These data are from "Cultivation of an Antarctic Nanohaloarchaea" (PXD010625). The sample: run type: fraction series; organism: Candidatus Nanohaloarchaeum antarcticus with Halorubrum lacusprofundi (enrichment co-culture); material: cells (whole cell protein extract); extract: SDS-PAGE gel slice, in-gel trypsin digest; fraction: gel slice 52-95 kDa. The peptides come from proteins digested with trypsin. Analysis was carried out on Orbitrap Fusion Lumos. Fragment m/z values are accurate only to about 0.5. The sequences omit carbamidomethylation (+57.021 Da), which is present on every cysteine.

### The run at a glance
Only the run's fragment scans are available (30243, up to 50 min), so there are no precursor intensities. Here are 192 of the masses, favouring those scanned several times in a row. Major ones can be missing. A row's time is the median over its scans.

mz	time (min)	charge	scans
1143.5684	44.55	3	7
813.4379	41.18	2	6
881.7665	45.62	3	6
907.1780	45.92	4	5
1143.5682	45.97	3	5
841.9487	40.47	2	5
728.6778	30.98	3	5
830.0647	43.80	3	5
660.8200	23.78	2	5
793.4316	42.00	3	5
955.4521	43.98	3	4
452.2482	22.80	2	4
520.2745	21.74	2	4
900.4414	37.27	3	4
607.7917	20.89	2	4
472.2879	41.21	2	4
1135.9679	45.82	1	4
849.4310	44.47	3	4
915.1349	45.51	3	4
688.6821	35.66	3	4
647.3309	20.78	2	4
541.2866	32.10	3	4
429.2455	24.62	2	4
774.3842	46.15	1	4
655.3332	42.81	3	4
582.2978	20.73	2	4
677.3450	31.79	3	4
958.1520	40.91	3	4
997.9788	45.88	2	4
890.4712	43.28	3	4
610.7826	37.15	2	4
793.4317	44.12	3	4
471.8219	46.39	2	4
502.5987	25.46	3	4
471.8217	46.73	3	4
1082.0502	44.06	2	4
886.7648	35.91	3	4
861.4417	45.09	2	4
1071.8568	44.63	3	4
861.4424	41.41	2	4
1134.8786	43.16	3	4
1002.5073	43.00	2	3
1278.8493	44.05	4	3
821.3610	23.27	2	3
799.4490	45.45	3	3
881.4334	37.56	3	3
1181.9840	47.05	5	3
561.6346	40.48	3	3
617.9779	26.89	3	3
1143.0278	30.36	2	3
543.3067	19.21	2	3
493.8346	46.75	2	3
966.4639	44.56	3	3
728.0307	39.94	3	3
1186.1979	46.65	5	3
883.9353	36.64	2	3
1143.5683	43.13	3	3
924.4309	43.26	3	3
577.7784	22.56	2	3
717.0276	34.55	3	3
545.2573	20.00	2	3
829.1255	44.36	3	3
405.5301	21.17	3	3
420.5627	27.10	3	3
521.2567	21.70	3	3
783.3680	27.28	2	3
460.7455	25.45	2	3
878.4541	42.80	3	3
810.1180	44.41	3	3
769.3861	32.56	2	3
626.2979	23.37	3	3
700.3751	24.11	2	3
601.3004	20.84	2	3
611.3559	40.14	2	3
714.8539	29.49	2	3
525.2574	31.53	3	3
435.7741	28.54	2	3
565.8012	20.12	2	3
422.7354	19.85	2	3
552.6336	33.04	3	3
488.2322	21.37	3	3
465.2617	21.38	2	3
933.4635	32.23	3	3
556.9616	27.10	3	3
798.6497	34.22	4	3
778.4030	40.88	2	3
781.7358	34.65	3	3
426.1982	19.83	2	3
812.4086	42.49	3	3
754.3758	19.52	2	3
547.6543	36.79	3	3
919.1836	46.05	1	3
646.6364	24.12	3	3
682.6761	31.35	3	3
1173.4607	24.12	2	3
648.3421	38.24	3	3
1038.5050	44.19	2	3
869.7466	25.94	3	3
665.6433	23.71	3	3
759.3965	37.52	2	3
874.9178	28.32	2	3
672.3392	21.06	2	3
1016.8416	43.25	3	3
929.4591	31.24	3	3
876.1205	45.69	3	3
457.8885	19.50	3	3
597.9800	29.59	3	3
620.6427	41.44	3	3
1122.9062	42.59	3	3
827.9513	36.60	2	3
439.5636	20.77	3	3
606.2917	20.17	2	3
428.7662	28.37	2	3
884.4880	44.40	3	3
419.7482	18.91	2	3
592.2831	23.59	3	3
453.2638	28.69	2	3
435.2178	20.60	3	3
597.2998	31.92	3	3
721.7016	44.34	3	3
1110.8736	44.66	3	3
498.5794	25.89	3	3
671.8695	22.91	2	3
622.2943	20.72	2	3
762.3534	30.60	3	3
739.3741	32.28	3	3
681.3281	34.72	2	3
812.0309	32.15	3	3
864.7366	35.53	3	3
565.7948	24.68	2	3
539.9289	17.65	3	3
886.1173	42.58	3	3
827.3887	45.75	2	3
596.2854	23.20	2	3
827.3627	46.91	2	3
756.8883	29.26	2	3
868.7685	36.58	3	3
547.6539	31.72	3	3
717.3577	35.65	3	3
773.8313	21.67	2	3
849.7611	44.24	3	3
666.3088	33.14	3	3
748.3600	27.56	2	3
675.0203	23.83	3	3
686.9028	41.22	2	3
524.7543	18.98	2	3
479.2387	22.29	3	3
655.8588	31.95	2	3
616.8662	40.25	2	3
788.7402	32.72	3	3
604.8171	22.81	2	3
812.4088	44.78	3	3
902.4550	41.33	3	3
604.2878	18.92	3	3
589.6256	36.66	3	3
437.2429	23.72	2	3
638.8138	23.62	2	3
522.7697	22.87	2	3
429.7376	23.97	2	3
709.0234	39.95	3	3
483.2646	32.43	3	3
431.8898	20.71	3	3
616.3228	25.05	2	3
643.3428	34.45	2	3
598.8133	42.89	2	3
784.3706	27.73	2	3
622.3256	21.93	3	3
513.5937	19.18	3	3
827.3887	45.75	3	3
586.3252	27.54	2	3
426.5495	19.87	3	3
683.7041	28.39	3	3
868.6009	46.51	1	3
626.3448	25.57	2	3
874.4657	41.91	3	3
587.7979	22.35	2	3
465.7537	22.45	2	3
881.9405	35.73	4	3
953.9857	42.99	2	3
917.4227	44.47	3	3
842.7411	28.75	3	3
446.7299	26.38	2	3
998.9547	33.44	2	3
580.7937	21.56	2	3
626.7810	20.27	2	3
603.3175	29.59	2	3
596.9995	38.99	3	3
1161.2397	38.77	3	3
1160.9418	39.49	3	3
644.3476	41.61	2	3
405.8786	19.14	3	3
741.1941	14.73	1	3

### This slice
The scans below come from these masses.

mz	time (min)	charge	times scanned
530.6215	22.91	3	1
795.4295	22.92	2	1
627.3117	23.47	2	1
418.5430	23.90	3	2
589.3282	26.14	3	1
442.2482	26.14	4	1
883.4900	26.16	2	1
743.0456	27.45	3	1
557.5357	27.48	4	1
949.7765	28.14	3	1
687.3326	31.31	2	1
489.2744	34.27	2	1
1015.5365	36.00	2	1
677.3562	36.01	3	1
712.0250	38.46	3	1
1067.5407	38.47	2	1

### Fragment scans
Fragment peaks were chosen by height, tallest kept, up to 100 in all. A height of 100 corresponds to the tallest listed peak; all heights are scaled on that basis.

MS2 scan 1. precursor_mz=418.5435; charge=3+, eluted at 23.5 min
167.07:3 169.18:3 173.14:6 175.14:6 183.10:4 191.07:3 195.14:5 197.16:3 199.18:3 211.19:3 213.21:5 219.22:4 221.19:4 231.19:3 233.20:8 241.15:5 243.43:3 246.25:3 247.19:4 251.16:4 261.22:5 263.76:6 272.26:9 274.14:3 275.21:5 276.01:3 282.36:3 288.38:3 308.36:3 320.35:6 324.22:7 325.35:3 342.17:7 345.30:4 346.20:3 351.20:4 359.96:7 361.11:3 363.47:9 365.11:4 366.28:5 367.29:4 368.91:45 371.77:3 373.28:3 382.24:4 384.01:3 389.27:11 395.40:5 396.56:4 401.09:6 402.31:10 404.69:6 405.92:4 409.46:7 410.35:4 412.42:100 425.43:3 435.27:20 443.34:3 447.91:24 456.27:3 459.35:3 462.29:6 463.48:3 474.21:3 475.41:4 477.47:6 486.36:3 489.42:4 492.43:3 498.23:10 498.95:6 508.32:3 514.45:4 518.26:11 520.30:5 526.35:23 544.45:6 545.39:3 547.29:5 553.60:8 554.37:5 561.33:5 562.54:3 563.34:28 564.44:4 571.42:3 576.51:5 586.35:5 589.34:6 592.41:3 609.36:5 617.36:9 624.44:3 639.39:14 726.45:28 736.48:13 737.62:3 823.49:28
Annotated peaks:
m/z 175.14: y1 +R
m/z 272.26: y2 +P
m/z 435.27: y3 +Y
m/z 563.34: y4 +K
m/z 726.45: y5 +Y
m/z 823.49: y6 +P
m/z 412.42: y6 2+
m/z 447.91: y7 2+ +A
m/z 498.23: y8 2+ +T
m/z 564.44: y4 iso1
Suggested sequence: EETAPYKYPR 0.99

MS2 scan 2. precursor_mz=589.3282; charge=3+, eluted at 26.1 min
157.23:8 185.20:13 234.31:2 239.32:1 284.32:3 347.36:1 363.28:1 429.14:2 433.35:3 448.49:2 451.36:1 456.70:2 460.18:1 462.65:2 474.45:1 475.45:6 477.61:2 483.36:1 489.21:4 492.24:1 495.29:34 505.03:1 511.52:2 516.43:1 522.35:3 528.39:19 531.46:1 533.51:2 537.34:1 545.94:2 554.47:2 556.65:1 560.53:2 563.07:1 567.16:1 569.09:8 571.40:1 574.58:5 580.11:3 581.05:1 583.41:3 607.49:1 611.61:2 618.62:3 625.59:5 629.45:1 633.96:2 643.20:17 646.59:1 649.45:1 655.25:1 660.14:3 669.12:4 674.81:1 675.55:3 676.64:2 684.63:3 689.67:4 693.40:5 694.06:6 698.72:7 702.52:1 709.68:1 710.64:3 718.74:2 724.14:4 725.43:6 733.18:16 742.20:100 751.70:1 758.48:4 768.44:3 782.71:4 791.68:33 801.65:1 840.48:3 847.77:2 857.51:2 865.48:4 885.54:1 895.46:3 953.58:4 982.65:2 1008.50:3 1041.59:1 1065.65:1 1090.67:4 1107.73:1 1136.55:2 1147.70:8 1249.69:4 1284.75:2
Annotated peaks:
m/z 234.31: y2 +SK
m/z 475.45: y5 +GAI
m/z 725.43: y7 +HI
m/z 840.48: y8 +D
m/z 953.58: y9 +L
m/z 1090.67: y10 +H
m/z 1147.70: y11 +G
m/z 574.58: y11 2+
m/z 1284.75: y12 +H
m/z 643.20: y12 2+
m/z 693.40: y13 2+ +T
m/z 742.20: y14 2+ +P
m/z 495.29: y14 3+
m/z 791.68: y15 2+ +V
m/z 528.39: y15 3+
m/z 185.20: b2 +AI
m/z 284.32: b3 +V
m/z 710.64: b14 2+
m/z 633.96: y12-H2O 2+
m/z 733.18: y14-H2O 2+
m/z 157.23: a2
Suggested sequence: AIVPTHGHLDHIGAISK 0.99

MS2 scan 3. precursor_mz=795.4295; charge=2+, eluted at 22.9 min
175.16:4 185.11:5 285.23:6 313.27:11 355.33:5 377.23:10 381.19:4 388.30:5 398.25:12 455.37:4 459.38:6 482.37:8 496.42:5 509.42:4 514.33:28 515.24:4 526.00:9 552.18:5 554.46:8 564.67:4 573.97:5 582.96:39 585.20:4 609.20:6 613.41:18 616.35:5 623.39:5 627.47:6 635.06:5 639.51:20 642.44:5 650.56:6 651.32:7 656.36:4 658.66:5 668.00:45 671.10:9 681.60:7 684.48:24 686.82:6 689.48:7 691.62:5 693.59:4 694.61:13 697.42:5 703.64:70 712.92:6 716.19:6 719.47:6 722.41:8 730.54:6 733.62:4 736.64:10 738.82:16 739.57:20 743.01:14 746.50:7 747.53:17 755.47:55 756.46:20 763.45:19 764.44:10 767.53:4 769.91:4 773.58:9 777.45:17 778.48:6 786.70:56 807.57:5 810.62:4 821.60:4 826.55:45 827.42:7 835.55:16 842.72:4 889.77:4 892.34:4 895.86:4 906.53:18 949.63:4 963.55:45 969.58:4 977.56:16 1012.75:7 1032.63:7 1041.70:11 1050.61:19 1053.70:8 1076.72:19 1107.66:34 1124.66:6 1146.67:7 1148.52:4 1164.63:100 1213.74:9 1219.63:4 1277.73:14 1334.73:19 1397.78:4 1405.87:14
Annotated peaks:
m/z 175.16: y1 +R
m/z 377.23: y3 +TT
m/z 514.33: y4 +H
m/z 613.41: y5 +V
m/z 684.48: y6 +A
m/z 755.47: y7 +A
m/z 826.55: y8 +A
m/z 963.55: y9 +H
m/z 482.37: y9 2+
m/z 1050.61: y10 +S
m/z 526.00: y10 2+
m/z 1107.66: y11 +G
m/z 554.46: y11 2+
m/z 1164.63: y12 +G
m/z 582.96: y12 2+
m/z 1277.73: y13 +L
m/z 639.51: y13 2+
m/z 1334.73: y14 +G
m/z 668.00: y14 2+
m/z 1405.87: y15 +A
m/z 703.64: y15 2+
m/z 738.82: y16 2+ +A
m/z 185.11: b2 +LA
m/z 313.27: b4 +AG
m/z 627.47: b8
m/z 835.55: b10 +HA
m/z 906.53: b11 +A
m/z 977.56: b12 +A
m/z 1076.72: b13 +V
m/z 1213.74: b14 +H
m/z 1032.63: y10-H2O
m/z 1146.67: y12-H2O
m/z 694.61: y15-H2O 2+
m/z 746.50: b9-H2O
m/z 1397.78: b16-H2O
m/z 285.23: a4
m/z 398.25: a5
m/z 455.37: a6
m/z 786.70: parent-H2O 2+
m/z 515.24: y4 iso1
m/z 756.46: y7 iso1
m/z 827.42: y8 iso1
Suggested sequence: LAAGLGGSHAAAVHTTR 0.99

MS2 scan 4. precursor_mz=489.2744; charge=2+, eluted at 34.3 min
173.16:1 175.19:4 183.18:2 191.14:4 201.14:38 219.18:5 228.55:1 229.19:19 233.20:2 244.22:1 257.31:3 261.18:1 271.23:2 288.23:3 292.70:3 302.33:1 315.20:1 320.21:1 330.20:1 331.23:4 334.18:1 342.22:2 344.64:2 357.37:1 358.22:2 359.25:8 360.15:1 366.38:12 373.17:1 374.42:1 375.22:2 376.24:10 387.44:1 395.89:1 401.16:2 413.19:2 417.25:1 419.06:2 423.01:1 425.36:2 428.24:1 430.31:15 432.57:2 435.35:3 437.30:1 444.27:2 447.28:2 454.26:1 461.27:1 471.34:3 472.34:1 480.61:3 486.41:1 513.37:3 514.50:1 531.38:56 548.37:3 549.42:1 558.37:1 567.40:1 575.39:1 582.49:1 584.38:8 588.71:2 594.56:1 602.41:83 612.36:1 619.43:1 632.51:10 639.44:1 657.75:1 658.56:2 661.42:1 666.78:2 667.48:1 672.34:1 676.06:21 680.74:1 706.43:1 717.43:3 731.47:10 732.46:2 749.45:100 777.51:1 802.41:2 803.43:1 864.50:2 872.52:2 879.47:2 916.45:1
Annotated peaks:
m/z 175.19: y1 +R
m/z 288.23: y2 +L
m/z 359.25: y3 +A
m/z 430.31: y4 +A
m/z 531.38: y5 +T
m/z 602.41: y6 +A
m/z 749.45: y7 +F
m/z 375.22: y7 2+
m/z 229.19: b2 +DL
m/z 376.24: b3 +F
m/z 447.28: b4 +A
m/z 548.37: b5 +T
m/z 513.37: y5-H2O
m/z 257.31: y5-H2O 2+
m/z 584.38: y6-H2O
m/z 292.70: y6-H2O 2+
m/z 731.47: y7-H2O
m/z 366.38: y7-H2O 2+
m/z 358.22: b3-H2O
m/z 201.14: a2
m/z 360.15: y3 iso1
m/z 514.50: y5-H2O iso1
m/z 549.42: b5 iso1
Suggested sequence: DLFATAALR 0.99

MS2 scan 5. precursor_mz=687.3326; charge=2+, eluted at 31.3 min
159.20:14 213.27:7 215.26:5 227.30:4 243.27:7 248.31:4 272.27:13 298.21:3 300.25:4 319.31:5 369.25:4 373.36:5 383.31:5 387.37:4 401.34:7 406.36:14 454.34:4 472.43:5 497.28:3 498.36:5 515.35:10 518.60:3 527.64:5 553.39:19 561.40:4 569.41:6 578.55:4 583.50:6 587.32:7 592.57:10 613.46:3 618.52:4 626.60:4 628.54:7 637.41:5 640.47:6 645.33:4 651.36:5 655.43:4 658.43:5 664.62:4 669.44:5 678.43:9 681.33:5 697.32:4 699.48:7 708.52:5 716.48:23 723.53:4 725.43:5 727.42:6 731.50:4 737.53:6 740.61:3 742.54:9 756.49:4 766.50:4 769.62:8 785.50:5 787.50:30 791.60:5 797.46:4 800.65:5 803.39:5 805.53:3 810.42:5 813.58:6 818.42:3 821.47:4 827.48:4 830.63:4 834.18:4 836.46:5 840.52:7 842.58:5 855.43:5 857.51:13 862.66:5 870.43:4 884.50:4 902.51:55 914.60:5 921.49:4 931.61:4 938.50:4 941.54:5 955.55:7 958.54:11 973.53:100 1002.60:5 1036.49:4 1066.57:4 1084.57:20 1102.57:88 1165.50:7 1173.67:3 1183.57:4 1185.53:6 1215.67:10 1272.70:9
Annotated peaks:
m/z 248.31: y2 +TK
m/z 319.31: y3 +A
m/z 406.36: y4 +S
m/z 553.39: y5 +F
m/z 716.48: y6 +Y
m/z 787.50: y7 +A
m/z 902.51: y8 +D
m/z 973.53: y9 +A
m/z 1102.57: y10 +E
m/z 1215.67: y11 +L
m/z 1272.70: y12 +G
m/z 159.20: b2 +TG
m/z 272.27: b3 +L
m/z 401.34: b4 +E
m/z 472.43: b5 +A
m/z 587.32: b6 +D
m/z 658.43: b7 +A
m/z 821.47: b8 +Y
m/z 699.48: y6-NH3
m/z 884.50: y8-H2O
m/z 955.55: y9-H2O
m/z 1084.57: y10-H2O
m/z 383.31: b4-H2O
m/z 454.34: b5-H2O
m/z 569.41: b6-H2O
m/z 640.47: b7-H2O
m/z 803.39: b8-H2O
m/z 373.36: a4
m/z 678.43: parent-H2O 2+
Suggested sequence: TGLEADAYFSATK 0.99

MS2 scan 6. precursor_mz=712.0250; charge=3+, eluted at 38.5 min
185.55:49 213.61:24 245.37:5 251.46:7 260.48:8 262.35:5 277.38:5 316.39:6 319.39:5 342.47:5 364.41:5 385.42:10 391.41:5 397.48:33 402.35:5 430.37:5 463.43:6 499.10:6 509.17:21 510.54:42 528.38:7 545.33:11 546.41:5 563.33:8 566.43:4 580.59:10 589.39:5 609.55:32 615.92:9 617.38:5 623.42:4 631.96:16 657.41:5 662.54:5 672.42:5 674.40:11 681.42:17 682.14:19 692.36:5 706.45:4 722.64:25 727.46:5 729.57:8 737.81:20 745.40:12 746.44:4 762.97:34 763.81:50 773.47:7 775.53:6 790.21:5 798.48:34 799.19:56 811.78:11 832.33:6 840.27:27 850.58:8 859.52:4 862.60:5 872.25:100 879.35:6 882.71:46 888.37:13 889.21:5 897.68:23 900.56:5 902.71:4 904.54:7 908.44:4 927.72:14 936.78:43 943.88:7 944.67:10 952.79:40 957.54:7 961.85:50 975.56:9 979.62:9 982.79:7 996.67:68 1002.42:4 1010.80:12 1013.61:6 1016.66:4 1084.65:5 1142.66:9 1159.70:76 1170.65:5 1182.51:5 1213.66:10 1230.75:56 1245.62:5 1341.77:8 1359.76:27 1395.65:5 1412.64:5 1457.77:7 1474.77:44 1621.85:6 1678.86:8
Annotated peaks:
m/z 260.48: y2 +LK
m/z 397.48: y3 +H
m/z 510.54: y4 +I
m/z 609.55: y5 +V
m/z 722.64: y6 +L
m/z 882.71: y7 +C
m/z 996.67: y8 +N
m/z 499.10: y8 2+
m/z 1159.70: y9 +Y
m/z 580.59: y9 2+
m/z 1230.75: y10 +A
m/z 615.92: y10 2+
m/z 1359.76: y11 +E
m/z 1474.77: y12 +D
m/z 737.81: y12 2+
m/z 1621.85: y13 +F
m/z 811.78: y13 2+
m/z 1678.86: y14 +G
m/z 840.27: y14 2+
m/z 961.85: y16 2+ +EN
m/z 342.47: b3 +LVE
m/z 775.53: b7
m/z 904.54: b8 +E
m/z 975.56: b9 +A
m/z 1412.64: b12 +YNC
m/z 763.81: b13 2+ +L
m/z 979.62: y8-NH3
m/z 1142.66: y9-NH3
m/z 1341.77: y11-H2O
m/z 952.79: y16-H2O 2+
m/z 957.54: b9-H2O
m/z 888.37: y15-H2O 2+ or y15-NH3 2+
Suggested sequence: LVENGFDEAYNCLVIHLK 0.99

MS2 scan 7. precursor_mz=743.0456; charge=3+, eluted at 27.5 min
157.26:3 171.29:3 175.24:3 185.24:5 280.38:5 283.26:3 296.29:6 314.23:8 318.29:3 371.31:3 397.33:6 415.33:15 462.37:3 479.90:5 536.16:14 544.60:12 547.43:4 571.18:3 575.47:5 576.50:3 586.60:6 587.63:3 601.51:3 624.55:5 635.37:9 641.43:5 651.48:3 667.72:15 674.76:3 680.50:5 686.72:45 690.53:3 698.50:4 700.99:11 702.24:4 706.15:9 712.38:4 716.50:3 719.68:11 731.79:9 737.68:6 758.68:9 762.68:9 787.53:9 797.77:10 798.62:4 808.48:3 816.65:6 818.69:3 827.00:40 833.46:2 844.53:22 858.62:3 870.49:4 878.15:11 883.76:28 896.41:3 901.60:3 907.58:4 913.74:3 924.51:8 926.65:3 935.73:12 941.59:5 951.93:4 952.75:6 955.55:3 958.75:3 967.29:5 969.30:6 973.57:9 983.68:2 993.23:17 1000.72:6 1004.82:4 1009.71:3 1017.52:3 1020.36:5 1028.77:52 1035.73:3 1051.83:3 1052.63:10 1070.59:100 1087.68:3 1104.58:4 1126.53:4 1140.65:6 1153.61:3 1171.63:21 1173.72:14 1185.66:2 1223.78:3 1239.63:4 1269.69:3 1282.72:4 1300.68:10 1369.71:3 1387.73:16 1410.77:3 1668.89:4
Annotated peaks:
m/z 175.24: y1 +R
m/z 1087.68: y10
m/z 544.60: y10 2+
m/z 651.48: y12 2+ +VD
m/z 700.99: y13 2+ +V
m/z 758.68: y14 2+ +D
m/z 827.00: y15 2+ +H
m/z 883.76: y16 2+ +L
m/z 951.93: y17 2+ +H
m/z 1000.72: y18 2+ +P
m/z 667.72: y18 3+
m/z 1028.77: y19 2+ +G
m/z 686.72: y19 3+
m/z 719.68: y20 3+ +V
m/z 171.29: b2 +AV
m/z 462.37: b5 +GPH
m/z 575.47: b6 +L
m/z 712.38: b7 +H
m/z 926.65: b9 +DV
m/z 1140.65: b11 +VD
m/z 1269.69: b12 +E
m/z 1668.89: b17
m/z 870.49: y8-NH3
m/z 635.37: b12 2+ or y17 3+
Suggested sequence: AVGPHLHDVVDEAGGVDRVER 0.99

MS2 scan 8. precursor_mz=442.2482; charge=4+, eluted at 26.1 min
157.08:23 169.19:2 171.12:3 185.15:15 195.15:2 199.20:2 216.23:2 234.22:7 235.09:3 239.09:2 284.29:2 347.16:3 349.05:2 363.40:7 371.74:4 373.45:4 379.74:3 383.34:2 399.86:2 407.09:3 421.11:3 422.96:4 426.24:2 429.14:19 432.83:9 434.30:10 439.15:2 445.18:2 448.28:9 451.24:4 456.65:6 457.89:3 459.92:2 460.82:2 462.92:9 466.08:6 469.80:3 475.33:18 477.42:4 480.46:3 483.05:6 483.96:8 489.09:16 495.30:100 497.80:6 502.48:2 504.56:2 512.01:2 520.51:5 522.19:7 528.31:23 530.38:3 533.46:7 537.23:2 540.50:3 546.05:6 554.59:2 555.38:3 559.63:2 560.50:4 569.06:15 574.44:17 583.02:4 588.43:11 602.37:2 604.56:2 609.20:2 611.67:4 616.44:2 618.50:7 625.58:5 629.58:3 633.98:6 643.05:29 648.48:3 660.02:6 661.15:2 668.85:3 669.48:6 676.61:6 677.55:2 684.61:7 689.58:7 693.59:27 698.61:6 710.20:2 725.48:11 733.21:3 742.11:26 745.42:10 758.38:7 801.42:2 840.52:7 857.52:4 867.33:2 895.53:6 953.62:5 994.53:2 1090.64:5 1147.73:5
The same neutral mass as scan 2, in a different charge state and at about the same time. Shared peaks include that scan's y10, y11, y11 2+, y12 2+, y13 2+, y14 2+, y14 3+ and y15 3+.
Annotated peaks:
m/z 234.22: y2 +SK
m/z 475.33: y5 +GAI
m/z 588.43: y6 +I
m/z 725.48: y7 +H
m/z 840.52: y8 +D
m/z 953.62: y9 +L
m/z 477.42: y9 2+
m/z 1090.64: y10 +H
m/z 1147.73: y11 +G
m/z 574.44: y11 2+
m/z 643.05: y12 2+ +H
m/z 429.14: y12 3+
m/z 693.59: y13 2+ +T
m/z 462.92: y13 3+
m/z 742.11: y14 2+ +P
m/z 495.30: y14 3+
m/z 528.31: y15 3+ +V
m/z 185.15: b2 +AI
m/z 284.29: b3 +V
m/z 157.08: a2
Suggested sequence: AIVPTHGHLDHIGAISK 0.99

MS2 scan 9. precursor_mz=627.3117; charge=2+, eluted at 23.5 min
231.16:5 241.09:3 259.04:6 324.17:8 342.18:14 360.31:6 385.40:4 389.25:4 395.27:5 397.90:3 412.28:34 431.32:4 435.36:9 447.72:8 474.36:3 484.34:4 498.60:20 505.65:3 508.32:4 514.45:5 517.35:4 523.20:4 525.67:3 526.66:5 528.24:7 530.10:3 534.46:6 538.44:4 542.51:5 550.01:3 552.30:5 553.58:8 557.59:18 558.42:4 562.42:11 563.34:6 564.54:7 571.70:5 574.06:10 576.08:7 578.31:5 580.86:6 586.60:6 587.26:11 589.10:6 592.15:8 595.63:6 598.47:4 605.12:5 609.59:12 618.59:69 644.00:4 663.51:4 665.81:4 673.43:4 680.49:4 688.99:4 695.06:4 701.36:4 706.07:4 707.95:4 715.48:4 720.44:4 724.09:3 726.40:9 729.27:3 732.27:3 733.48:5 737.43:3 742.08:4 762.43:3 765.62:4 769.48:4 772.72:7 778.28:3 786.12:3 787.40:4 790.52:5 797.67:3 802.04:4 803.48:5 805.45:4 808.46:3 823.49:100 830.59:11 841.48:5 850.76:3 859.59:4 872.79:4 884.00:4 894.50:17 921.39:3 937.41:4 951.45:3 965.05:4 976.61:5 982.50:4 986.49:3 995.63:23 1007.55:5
The same neutral mass as scan 1, at another charge and at about the same time. Recurring here: scan 1's y3, y5, y6, y6 2+, y7 2+ and y8 2+.
Annotated peaks:
m/z 435.36: y3 +YPR
m/z 726.40: y5 +YK
m/z 823.49: y6 +P
m/z 412.28: y6 2+
m/z 894.50: y7 +A
m/z 447.72: y7 2+
m/z 995.63: y8 +T
m/z 498.60: y8 2+
m/z 259.04: b2 +EE
m/z 528.24: b5 +TAP
m/z 982.50: b8 +YKY
m/z 241.09: b2-H2O
m/z 342.18: b3-H2O
m/z 231.16: a2
m/z 618.59: parent-H2O 2+
Suggested sequence: EETAPYKYPR 0.99

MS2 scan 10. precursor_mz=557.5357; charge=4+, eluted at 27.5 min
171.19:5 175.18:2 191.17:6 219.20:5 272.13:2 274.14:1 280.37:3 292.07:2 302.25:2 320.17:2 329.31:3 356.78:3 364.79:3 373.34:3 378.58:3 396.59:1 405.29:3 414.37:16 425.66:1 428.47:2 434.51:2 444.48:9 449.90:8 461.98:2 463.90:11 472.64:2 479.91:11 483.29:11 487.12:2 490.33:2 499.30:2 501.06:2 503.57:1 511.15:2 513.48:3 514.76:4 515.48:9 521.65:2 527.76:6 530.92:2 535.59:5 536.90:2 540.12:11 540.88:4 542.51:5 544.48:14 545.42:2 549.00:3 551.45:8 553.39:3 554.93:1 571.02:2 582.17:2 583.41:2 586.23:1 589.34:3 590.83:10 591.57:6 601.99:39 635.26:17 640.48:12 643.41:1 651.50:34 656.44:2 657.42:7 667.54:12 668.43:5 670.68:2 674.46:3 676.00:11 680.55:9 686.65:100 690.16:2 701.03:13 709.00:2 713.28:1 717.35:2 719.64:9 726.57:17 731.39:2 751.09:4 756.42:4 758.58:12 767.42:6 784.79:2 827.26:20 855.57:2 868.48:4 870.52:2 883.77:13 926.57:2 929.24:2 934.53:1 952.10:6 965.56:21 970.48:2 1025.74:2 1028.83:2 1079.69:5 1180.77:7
Same neutral mass as scan 7, at another charge and at about the same time. The peaks in common include scan 7's y10 2+, y12 2+, y13 2+, y14 2+, y16 2+, y17 2+, y18 3+ and y19 3+.
Annotated peaks:
m/z 674.46: y5
m/z 444.48: y8 2+ +GGV
m/z 544.48: y10 2+ +EA
m/z 601.99: y11 2+ +D
m/z 651.50: y12 2+ +V
m/z 701.03: y13 2+ +V
m/z 758.58: y14 2+ +D
m/z 883.77: y16 2+ +LH
m/z 952.10: y17 2+ +H
m/z 667.54: y18 3+ +P
m/z 686.65: y19 3+ +G
m/z 171.19: b2 +AV
m/z 414.37: b8 2+
m/z 926.57: b9 +V
m/z 463.90: b9 2+
m/z 513.48: b10 2+ +V
m/z 571.02: b11 2+ +D
m/z 756.42: y6-NH3
m/z 680.55: y19-H2O 3+
m/z 479.91: y9 2+ or b15-H2O 3+
m/z 635.26: b12 2+ or y17 3+
m/z 827.26: y15 2+ or b8
Suggested sequence: AVGPHLHDVVDEAGGVDRVER 0.99

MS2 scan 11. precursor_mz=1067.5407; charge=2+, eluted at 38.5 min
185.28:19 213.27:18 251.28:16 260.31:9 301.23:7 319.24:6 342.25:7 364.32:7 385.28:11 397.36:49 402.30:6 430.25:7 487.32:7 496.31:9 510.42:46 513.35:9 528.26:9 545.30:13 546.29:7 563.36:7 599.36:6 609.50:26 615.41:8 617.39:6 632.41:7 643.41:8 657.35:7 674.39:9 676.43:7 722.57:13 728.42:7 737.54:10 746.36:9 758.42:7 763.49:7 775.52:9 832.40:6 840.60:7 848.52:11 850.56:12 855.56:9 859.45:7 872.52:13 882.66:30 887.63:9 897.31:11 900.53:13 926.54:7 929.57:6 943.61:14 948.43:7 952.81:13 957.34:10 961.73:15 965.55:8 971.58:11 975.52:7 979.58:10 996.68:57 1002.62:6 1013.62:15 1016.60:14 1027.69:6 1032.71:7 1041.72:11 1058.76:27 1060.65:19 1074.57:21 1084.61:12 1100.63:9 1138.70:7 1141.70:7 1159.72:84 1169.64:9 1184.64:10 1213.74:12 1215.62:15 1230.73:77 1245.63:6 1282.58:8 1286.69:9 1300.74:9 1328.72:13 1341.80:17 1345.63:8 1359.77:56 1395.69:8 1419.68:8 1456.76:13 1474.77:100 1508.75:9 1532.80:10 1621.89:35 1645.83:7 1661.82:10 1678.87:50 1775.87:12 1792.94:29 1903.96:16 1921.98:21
The same neutral mass as scan 6, in a different charge state and at about the same time. The peaks in common include that scan's y8, y9, y10, y11, y12, y13, y14 and y16 2+.
Annotated peaks:
m/z 260.31: y2 +LK
m/z 397.36: y3 +H
m/z 510.42: y4 +I
m/z 609.50: y5 +V
m/z 722.57: y6 +L
m/z 882.66: y7 +C
m/z 996.68: y8 +N
m/z 1159.72: y9 +Y
m/z 1230.73: y10 +A
m/z 1359.77: y11 +E
m/z 1474.77: y12 +D
m/z 1621.89: y13 +F
m/z 1678.87: y14 +G
m/z 1792.94: y15 +N
m/z 897.31: y15 2+
m/z 1921.98: y16 +E
m/z 961.73: y16 2+
m/z 213.27: b2 +LV
m/z 342.25: b3 +E
m/z 513.35: b5 +NG
m/z 775.52: b7 +FD
m/z 975.52: b9 +EA
m/z 1138.70: b10 +Y
m/z 979.58: y8-NH3
m/z 1141.70: y9-H2O
m/z 1213.74: y10-NH3
m/z 1341.80: y11-H2O
m/z 1456.76: y12-H2O
m/z 1661.82: y14-NH3
m/z 1775.87: y15-NH3
m/z 1903.96: y16-H2O
m/z 496.31: b5-NH3
m/z 643.41: b6-NH3
m/z 758.42: b7-NH3
m/z 1395.69: b12-NH3
m/z 1508.75: b13-NH3
m/z 185.28: a2
m/z 632.41: a6
m/z 1058.76: parent-H2O 2+
Suggested sequence: LVENGFDEAYNCLVIHLK 0.90

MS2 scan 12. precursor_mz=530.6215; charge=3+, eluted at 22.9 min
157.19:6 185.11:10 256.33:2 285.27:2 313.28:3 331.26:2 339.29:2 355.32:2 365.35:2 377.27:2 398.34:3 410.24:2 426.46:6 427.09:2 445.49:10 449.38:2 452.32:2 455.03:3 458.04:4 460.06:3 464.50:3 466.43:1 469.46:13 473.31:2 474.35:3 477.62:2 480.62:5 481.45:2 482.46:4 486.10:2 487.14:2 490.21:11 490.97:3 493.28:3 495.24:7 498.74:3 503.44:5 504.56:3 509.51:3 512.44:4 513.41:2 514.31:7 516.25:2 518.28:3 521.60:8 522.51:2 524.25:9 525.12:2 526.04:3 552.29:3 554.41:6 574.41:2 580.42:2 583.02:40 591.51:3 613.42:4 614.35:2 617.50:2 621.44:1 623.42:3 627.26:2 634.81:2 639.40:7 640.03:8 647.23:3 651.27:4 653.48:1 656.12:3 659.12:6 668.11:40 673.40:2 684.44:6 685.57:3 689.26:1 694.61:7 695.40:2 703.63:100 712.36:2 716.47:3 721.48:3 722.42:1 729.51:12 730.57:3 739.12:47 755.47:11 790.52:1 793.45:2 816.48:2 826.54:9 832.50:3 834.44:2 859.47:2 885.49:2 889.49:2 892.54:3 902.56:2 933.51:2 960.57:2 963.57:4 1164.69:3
The same neutral mass as scan 3, at another charge and at about the same time. The peaks in common include scan 3's y9 2+, y11 2+, y12, y12 2+, y13 2+, y14 2+, y15 2+ and y16 2+.
Annotated peaks:
m/z 377.27: y3 +TTR
m/z 514.31: y4 +H
m/z 613.42: y5 +V
m/z 684.44: y6 +A
m/z 755.47: y7 +A
m/z 826.54: y8 +A
m/z 963.57: y9 +H
m/z 482.46: y9 2+
m/z 554.41: y11 2+ +GS
m/z 1164.69: y12 +G
m/z 583.02: y12 2+
m/z 639.40: y13 2+ +L
m/z 668.11: y14 2+ +G
m/z 703.63: y15 2+ +A
m/z 469.46: y15 3+
m/z 739.12: y16 2+ +A
m/z 185.11: b2 +LA
m/z 313.28: b4 +AG
m/z 426.46: b5 +L
m/z 685.57: y6 iso1
Suggested sequence: LAAGLGGSHAAAVHTTR 0.99

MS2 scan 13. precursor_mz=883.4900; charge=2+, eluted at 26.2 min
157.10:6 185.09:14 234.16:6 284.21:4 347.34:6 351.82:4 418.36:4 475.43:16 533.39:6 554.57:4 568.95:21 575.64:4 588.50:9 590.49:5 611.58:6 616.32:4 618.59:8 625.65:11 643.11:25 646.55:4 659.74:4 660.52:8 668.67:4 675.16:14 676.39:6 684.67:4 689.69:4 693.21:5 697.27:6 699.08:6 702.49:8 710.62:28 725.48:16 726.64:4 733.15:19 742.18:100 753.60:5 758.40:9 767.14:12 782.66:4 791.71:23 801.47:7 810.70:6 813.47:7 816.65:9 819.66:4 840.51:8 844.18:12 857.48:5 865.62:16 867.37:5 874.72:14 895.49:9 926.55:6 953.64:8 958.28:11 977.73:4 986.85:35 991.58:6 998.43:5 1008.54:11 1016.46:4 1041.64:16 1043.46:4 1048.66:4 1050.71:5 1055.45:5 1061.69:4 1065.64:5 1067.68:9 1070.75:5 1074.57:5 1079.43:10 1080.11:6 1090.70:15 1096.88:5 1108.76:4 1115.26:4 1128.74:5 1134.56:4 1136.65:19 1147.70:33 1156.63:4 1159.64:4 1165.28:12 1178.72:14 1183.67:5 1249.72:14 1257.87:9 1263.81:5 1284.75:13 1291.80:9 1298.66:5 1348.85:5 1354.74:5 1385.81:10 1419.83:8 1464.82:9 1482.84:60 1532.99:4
Same neutral mass as scan 8, at another charge and at about the same time. Recurring here: that scan's y6, y7, y8, y9, y10, y11, y12 2+ and y14 2+.
Annotated peaks:
m/z 234.16: y2 +SK
m/z 347.34: y3 +I
m/z 418.36: y4 +A
m/z 475.43: y5 +G
m/z 588.50: y6 +I
m/z 725.48: y7 +H
m/z 840.51: y8 +D
m/z 953.64: y9 +L
m/z 1090.70: y10 +H
m/z 1147.70: y11 +G
m/z 1284.75: y12 +H
m/z 643.11: y12 2+
m/z 1385.81: y13 +T
m/z 1482.84: y14 +P
m/z 742.18: y14 2+
m/z 791.71: y15 2+ +V
m/z 185.09: b2 +AI
m/z 284.21: b3 +V
m/z 813.47: b8
m/z 926.55: b9 +L
m/z 1041.64: b10 +D
m/z 1178.72: b11 +H
m/z 1291.80: b12 +I
m/z 1348.85: b13 +G
m/z 675.16: b13 2+
m/z 1419.83: b14 +A
m/z 710.62: b14 2+
m/z 1532.99: b15 +I
m/z 767.14: b15 2+
m/z 1464.82: y14-H2O
m/z 733.15: y14-H2O 2+
m/z 1263.81: a12
m/z 874.72: parent-H2O 2+
m/z 726.64: y7 iso1
Suggested sequence: AIVPTHGHLDHIGAISK 0.99

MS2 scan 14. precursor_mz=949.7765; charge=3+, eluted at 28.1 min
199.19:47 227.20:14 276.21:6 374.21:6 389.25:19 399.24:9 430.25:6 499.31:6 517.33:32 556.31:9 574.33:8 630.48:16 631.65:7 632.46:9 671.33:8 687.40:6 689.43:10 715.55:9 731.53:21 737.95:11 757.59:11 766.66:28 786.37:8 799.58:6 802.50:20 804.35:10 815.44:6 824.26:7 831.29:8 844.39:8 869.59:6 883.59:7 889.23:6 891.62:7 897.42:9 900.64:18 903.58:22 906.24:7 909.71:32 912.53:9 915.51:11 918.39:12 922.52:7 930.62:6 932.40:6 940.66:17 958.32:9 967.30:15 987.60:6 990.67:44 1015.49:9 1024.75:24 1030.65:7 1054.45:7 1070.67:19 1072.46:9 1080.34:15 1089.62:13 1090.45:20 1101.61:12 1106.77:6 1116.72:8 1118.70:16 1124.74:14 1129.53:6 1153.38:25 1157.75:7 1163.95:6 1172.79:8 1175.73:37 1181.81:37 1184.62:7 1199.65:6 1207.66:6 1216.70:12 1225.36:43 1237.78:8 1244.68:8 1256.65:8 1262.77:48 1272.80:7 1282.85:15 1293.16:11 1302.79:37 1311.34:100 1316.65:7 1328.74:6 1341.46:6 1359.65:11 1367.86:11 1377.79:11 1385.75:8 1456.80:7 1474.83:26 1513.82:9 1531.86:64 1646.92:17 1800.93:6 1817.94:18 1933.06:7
Annotated peaks:
m/z 276.21: y2 +EK
m/z 389.25: y3 +L
m/z 517.33: y4 +K
m/z 630.48: y5 +L
m/z 731.53: y6 +T
m/z 802.50: y7 +A
m/z 903.58: y8 +T
m/z 990.67: y9 +S
m/z 1118.70: y10 +Q
m/z 1175.73: y11 +G
m/z 1262.77: y12 +S
m/z 1377.79: y13 +D
m/z 689.43: y13 2+
m/z 1474.83: y14 +P
m/z 737.95: y14 2+
m/z 1531.86: y15 +G
m/z 766.66: y15 2+
m/z 1646.92: y16 +D
m/z 824.26: y16 2+
m/z 1817.94: y18 +GN
m/z 909.71: y18 2+
m/z 1933.06: y19 +D
m/z 967.30: y19 2+
m/z 1024.75: y20 2+ +D
m/z 1124.74: y22 2+ +AE
m/z 1153.38: y23 2+ +G
m/z 1181.81: y24 2+ +G
m/z 1225.36: y25 2+ +S
m/z 1282.85: y26 2+ +D
m/z 1311.34: y27 2+ +G
m/z 1367.86: y28 2+ +I
m/z 912.53: y28 3+
m/z 227.20: b2 +LI
m/z 399.24: b4 +GD
m/z 671.33: b8
m/z 915.51: b10 +ED
m/z 1030.65: b11 +D
m/z 1316.65: b14 +GND
m/z 687.40: b15 2+ +G
m/z 499.31: y4-H2O
m/z 1157.75: y11-H2O
m/z 1244.68: y12-H2O
m/z 1456.80: y14-H2O
m/z 1513.82: y15-H2O
m/z 757.59: y15-H2O 2+
m/z 1800.93: y18-NH3
m/z 900.64: y18-H2O 2+
m/z 1172.79: y24-H2O 2+
m/z 897.42: b10-H2O
m/z 1184.62: b13-NH3
m/z 199.19: a2
m/z 631.65: y5 iso1
Suggested sequence: LIGDSGGAEDDGNDGPDSGQSTATLKLEK 0.99

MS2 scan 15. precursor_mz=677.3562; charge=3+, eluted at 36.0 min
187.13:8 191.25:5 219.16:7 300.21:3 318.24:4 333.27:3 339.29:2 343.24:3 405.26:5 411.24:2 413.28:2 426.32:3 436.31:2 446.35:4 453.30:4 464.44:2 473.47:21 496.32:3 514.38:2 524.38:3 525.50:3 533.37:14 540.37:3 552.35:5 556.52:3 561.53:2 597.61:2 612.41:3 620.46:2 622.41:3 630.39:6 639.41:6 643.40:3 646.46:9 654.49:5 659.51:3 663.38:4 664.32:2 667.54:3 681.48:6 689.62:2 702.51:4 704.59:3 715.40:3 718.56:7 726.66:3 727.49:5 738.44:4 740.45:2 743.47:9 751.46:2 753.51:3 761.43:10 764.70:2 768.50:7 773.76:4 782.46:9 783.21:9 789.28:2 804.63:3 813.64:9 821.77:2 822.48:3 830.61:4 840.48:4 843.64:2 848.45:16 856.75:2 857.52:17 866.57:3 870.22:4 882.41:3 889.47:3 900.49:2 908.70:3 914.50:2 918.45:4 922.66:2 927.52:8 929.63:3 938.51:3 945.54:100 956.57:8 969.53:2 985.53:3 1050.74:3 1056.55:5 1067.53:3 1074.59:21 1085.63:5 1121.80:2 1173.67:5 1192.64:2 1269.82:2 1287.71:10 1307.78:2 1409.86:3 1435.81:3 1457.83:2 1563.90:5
Annotated peaks:
m/z 333.27: y3 +ASR
m/z 446.35: y4 +L
m/z 533.37: y5 +S
m/z 646.46: y6 +I
m/z 761.43: y7 +D
m/z 848.45: y8 +S
m/z 945.54: y9 +P
m/z 473.47: y9 2+
m/z 1074.59: y10 +E
m/z 1173.67: y11 +V
m/z 1287.71: y12 +N
m/z 1457.83: y14 +GI
m/z 813.64: y16 2+ +PA
m/z 219.16: b2 +AF
m/z 318.24: b3 +V
m/z 405.26: b4 +S
m/z 630.39: b7 +PAG
m/z 743.47: b8 +I
m/z 857.52: b9 +N
m/z 956.57: b10 +V
m/z 1085.63: b11 +E
m/z 927.52: y9-H2O
m/z 300.21: b3-H2O
m/z 612.41: b7-H2O
m/z 191.25: a2
Suggested sequence: AFVSPAGINVEPSDISLASR 0.99

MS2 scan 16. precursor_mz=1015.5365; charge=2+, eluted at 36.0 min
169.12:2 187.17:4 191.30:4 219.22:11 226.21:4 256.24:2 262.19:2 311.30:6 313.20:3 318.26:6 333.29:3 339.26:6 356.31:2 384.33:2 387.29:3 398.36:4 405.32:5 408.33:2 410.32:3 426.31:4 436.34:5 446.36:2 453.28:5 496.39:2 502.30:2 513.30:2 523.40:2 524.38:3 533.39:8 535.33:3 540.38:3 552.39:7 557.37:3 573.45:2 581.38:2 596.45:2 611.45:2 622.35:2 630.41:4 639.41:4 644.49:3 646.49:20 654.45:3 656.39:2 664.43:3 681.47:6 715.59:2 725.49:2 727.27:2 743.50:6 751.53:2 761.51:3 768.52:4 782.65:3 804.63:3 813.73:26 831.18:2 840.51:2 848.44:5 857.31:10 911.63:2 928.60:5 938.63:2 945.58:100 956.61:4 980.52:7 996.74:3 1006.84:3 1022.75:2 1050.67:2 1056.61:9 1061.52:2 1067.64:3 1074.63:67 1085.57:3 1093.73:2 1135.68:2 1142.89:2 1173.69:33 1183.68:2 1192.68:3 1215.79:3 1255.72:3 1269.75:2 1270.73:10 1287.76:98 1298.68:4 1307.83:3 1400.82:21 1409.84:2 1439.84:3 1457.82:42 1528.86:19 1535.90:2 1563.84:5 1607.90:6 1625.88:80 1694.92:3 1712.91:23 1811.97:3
The same neutral mass as scan 15, at another charge and at about the same time. The peaks in common include that scan's y7, y8, y9, y10, y11, y12, y14 and y16 2+.
Annotated peaks:
m/z 262.19: y2 +SR
m/z 333.29: y3 +A
m/z 446.36: y4 +L
m/z 533.39: y5 +S
m/z 646.49: y6 +I
m/z 761.51: y7 +D
m/z 848.44: y8 +S
m/z 945.58: y9 +P
m/z 1074.63: y10 +E
m/z 1173.69: y11 +V
m/z 1287.76: y12 +N
m/z 644.49: y12 2+
m/z 1400.82: y13 +I
m/z 1457.82: y14 +G
m/z 1528.86: y15 +A
m/z 1625.88: y16 +P
m/z 813.73: y16 2+
m/z 1712.91: y17 +S
m/z 857.31: y17 2+
m/z 1811.97: y18 +V
m/z 219.22: b2 +AF
m/z 318.26: b3 +V
m/z 405.32: b4 +S
m/z 502.30: b5 +P
m/z 573.45: b6 +A
m/z 630.41: b7 +G
m/z 956.61: b10 +INV
m/z 1085.57: b11 +E
m/z 1056.61: y10-H2O
m/z 1270.73: y12-NH3
m/z 1439.84: y14-H2O
m/z 1607.90: y16-H2O
m/z 1694.92: y17-H2O
m/z 387.29: b4-H2O
m/z 725.49: b8-H2O
m/z 840.51: b9-NH3
m/z 938.63: b10-H2O
m/z 1067.64: b11-H2O
m/z 191.30: a2
m/z 715.59: a8
Suggested sequence: AFVSPAGINVEPSDISLASR 0.90

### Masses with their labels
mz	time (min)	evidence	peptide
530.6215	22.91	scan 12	LAAGLGGSHAAAVHTTR
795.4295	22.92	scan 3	LAAGLGGSHAAAVHTTR
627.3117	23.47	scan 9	EETAPYKYPR
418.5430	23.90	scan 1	EETAPYKYPR
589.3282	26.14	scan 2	AIVPTHGHLDHIGAISK
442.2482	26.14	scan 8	AIVPTHGHLDHIGAISK
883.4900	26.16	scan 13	AIVPTHGHLDHIGAISK
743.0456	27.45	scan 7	AVGPHLHDVVDEAGGVDRVER
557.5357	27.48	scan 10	AVGPHLHDVVDEAGGVDRVER
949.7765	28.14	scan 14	LIGDSGGAEDDGNDGPDSGQSTATLKLEK
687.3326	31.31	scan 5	TGLEADAYFSATK
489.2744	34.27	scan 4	DLFATAALR
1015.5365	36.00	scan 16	AFVSPAGINVEPSDISLASR
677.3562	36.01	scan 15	AFVSPAGINVEPSDISLASR
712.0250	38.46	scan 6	LVENGFDEAYNCLVIHLK
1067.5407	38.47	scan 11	LVENGFDEAYNCLVIHLK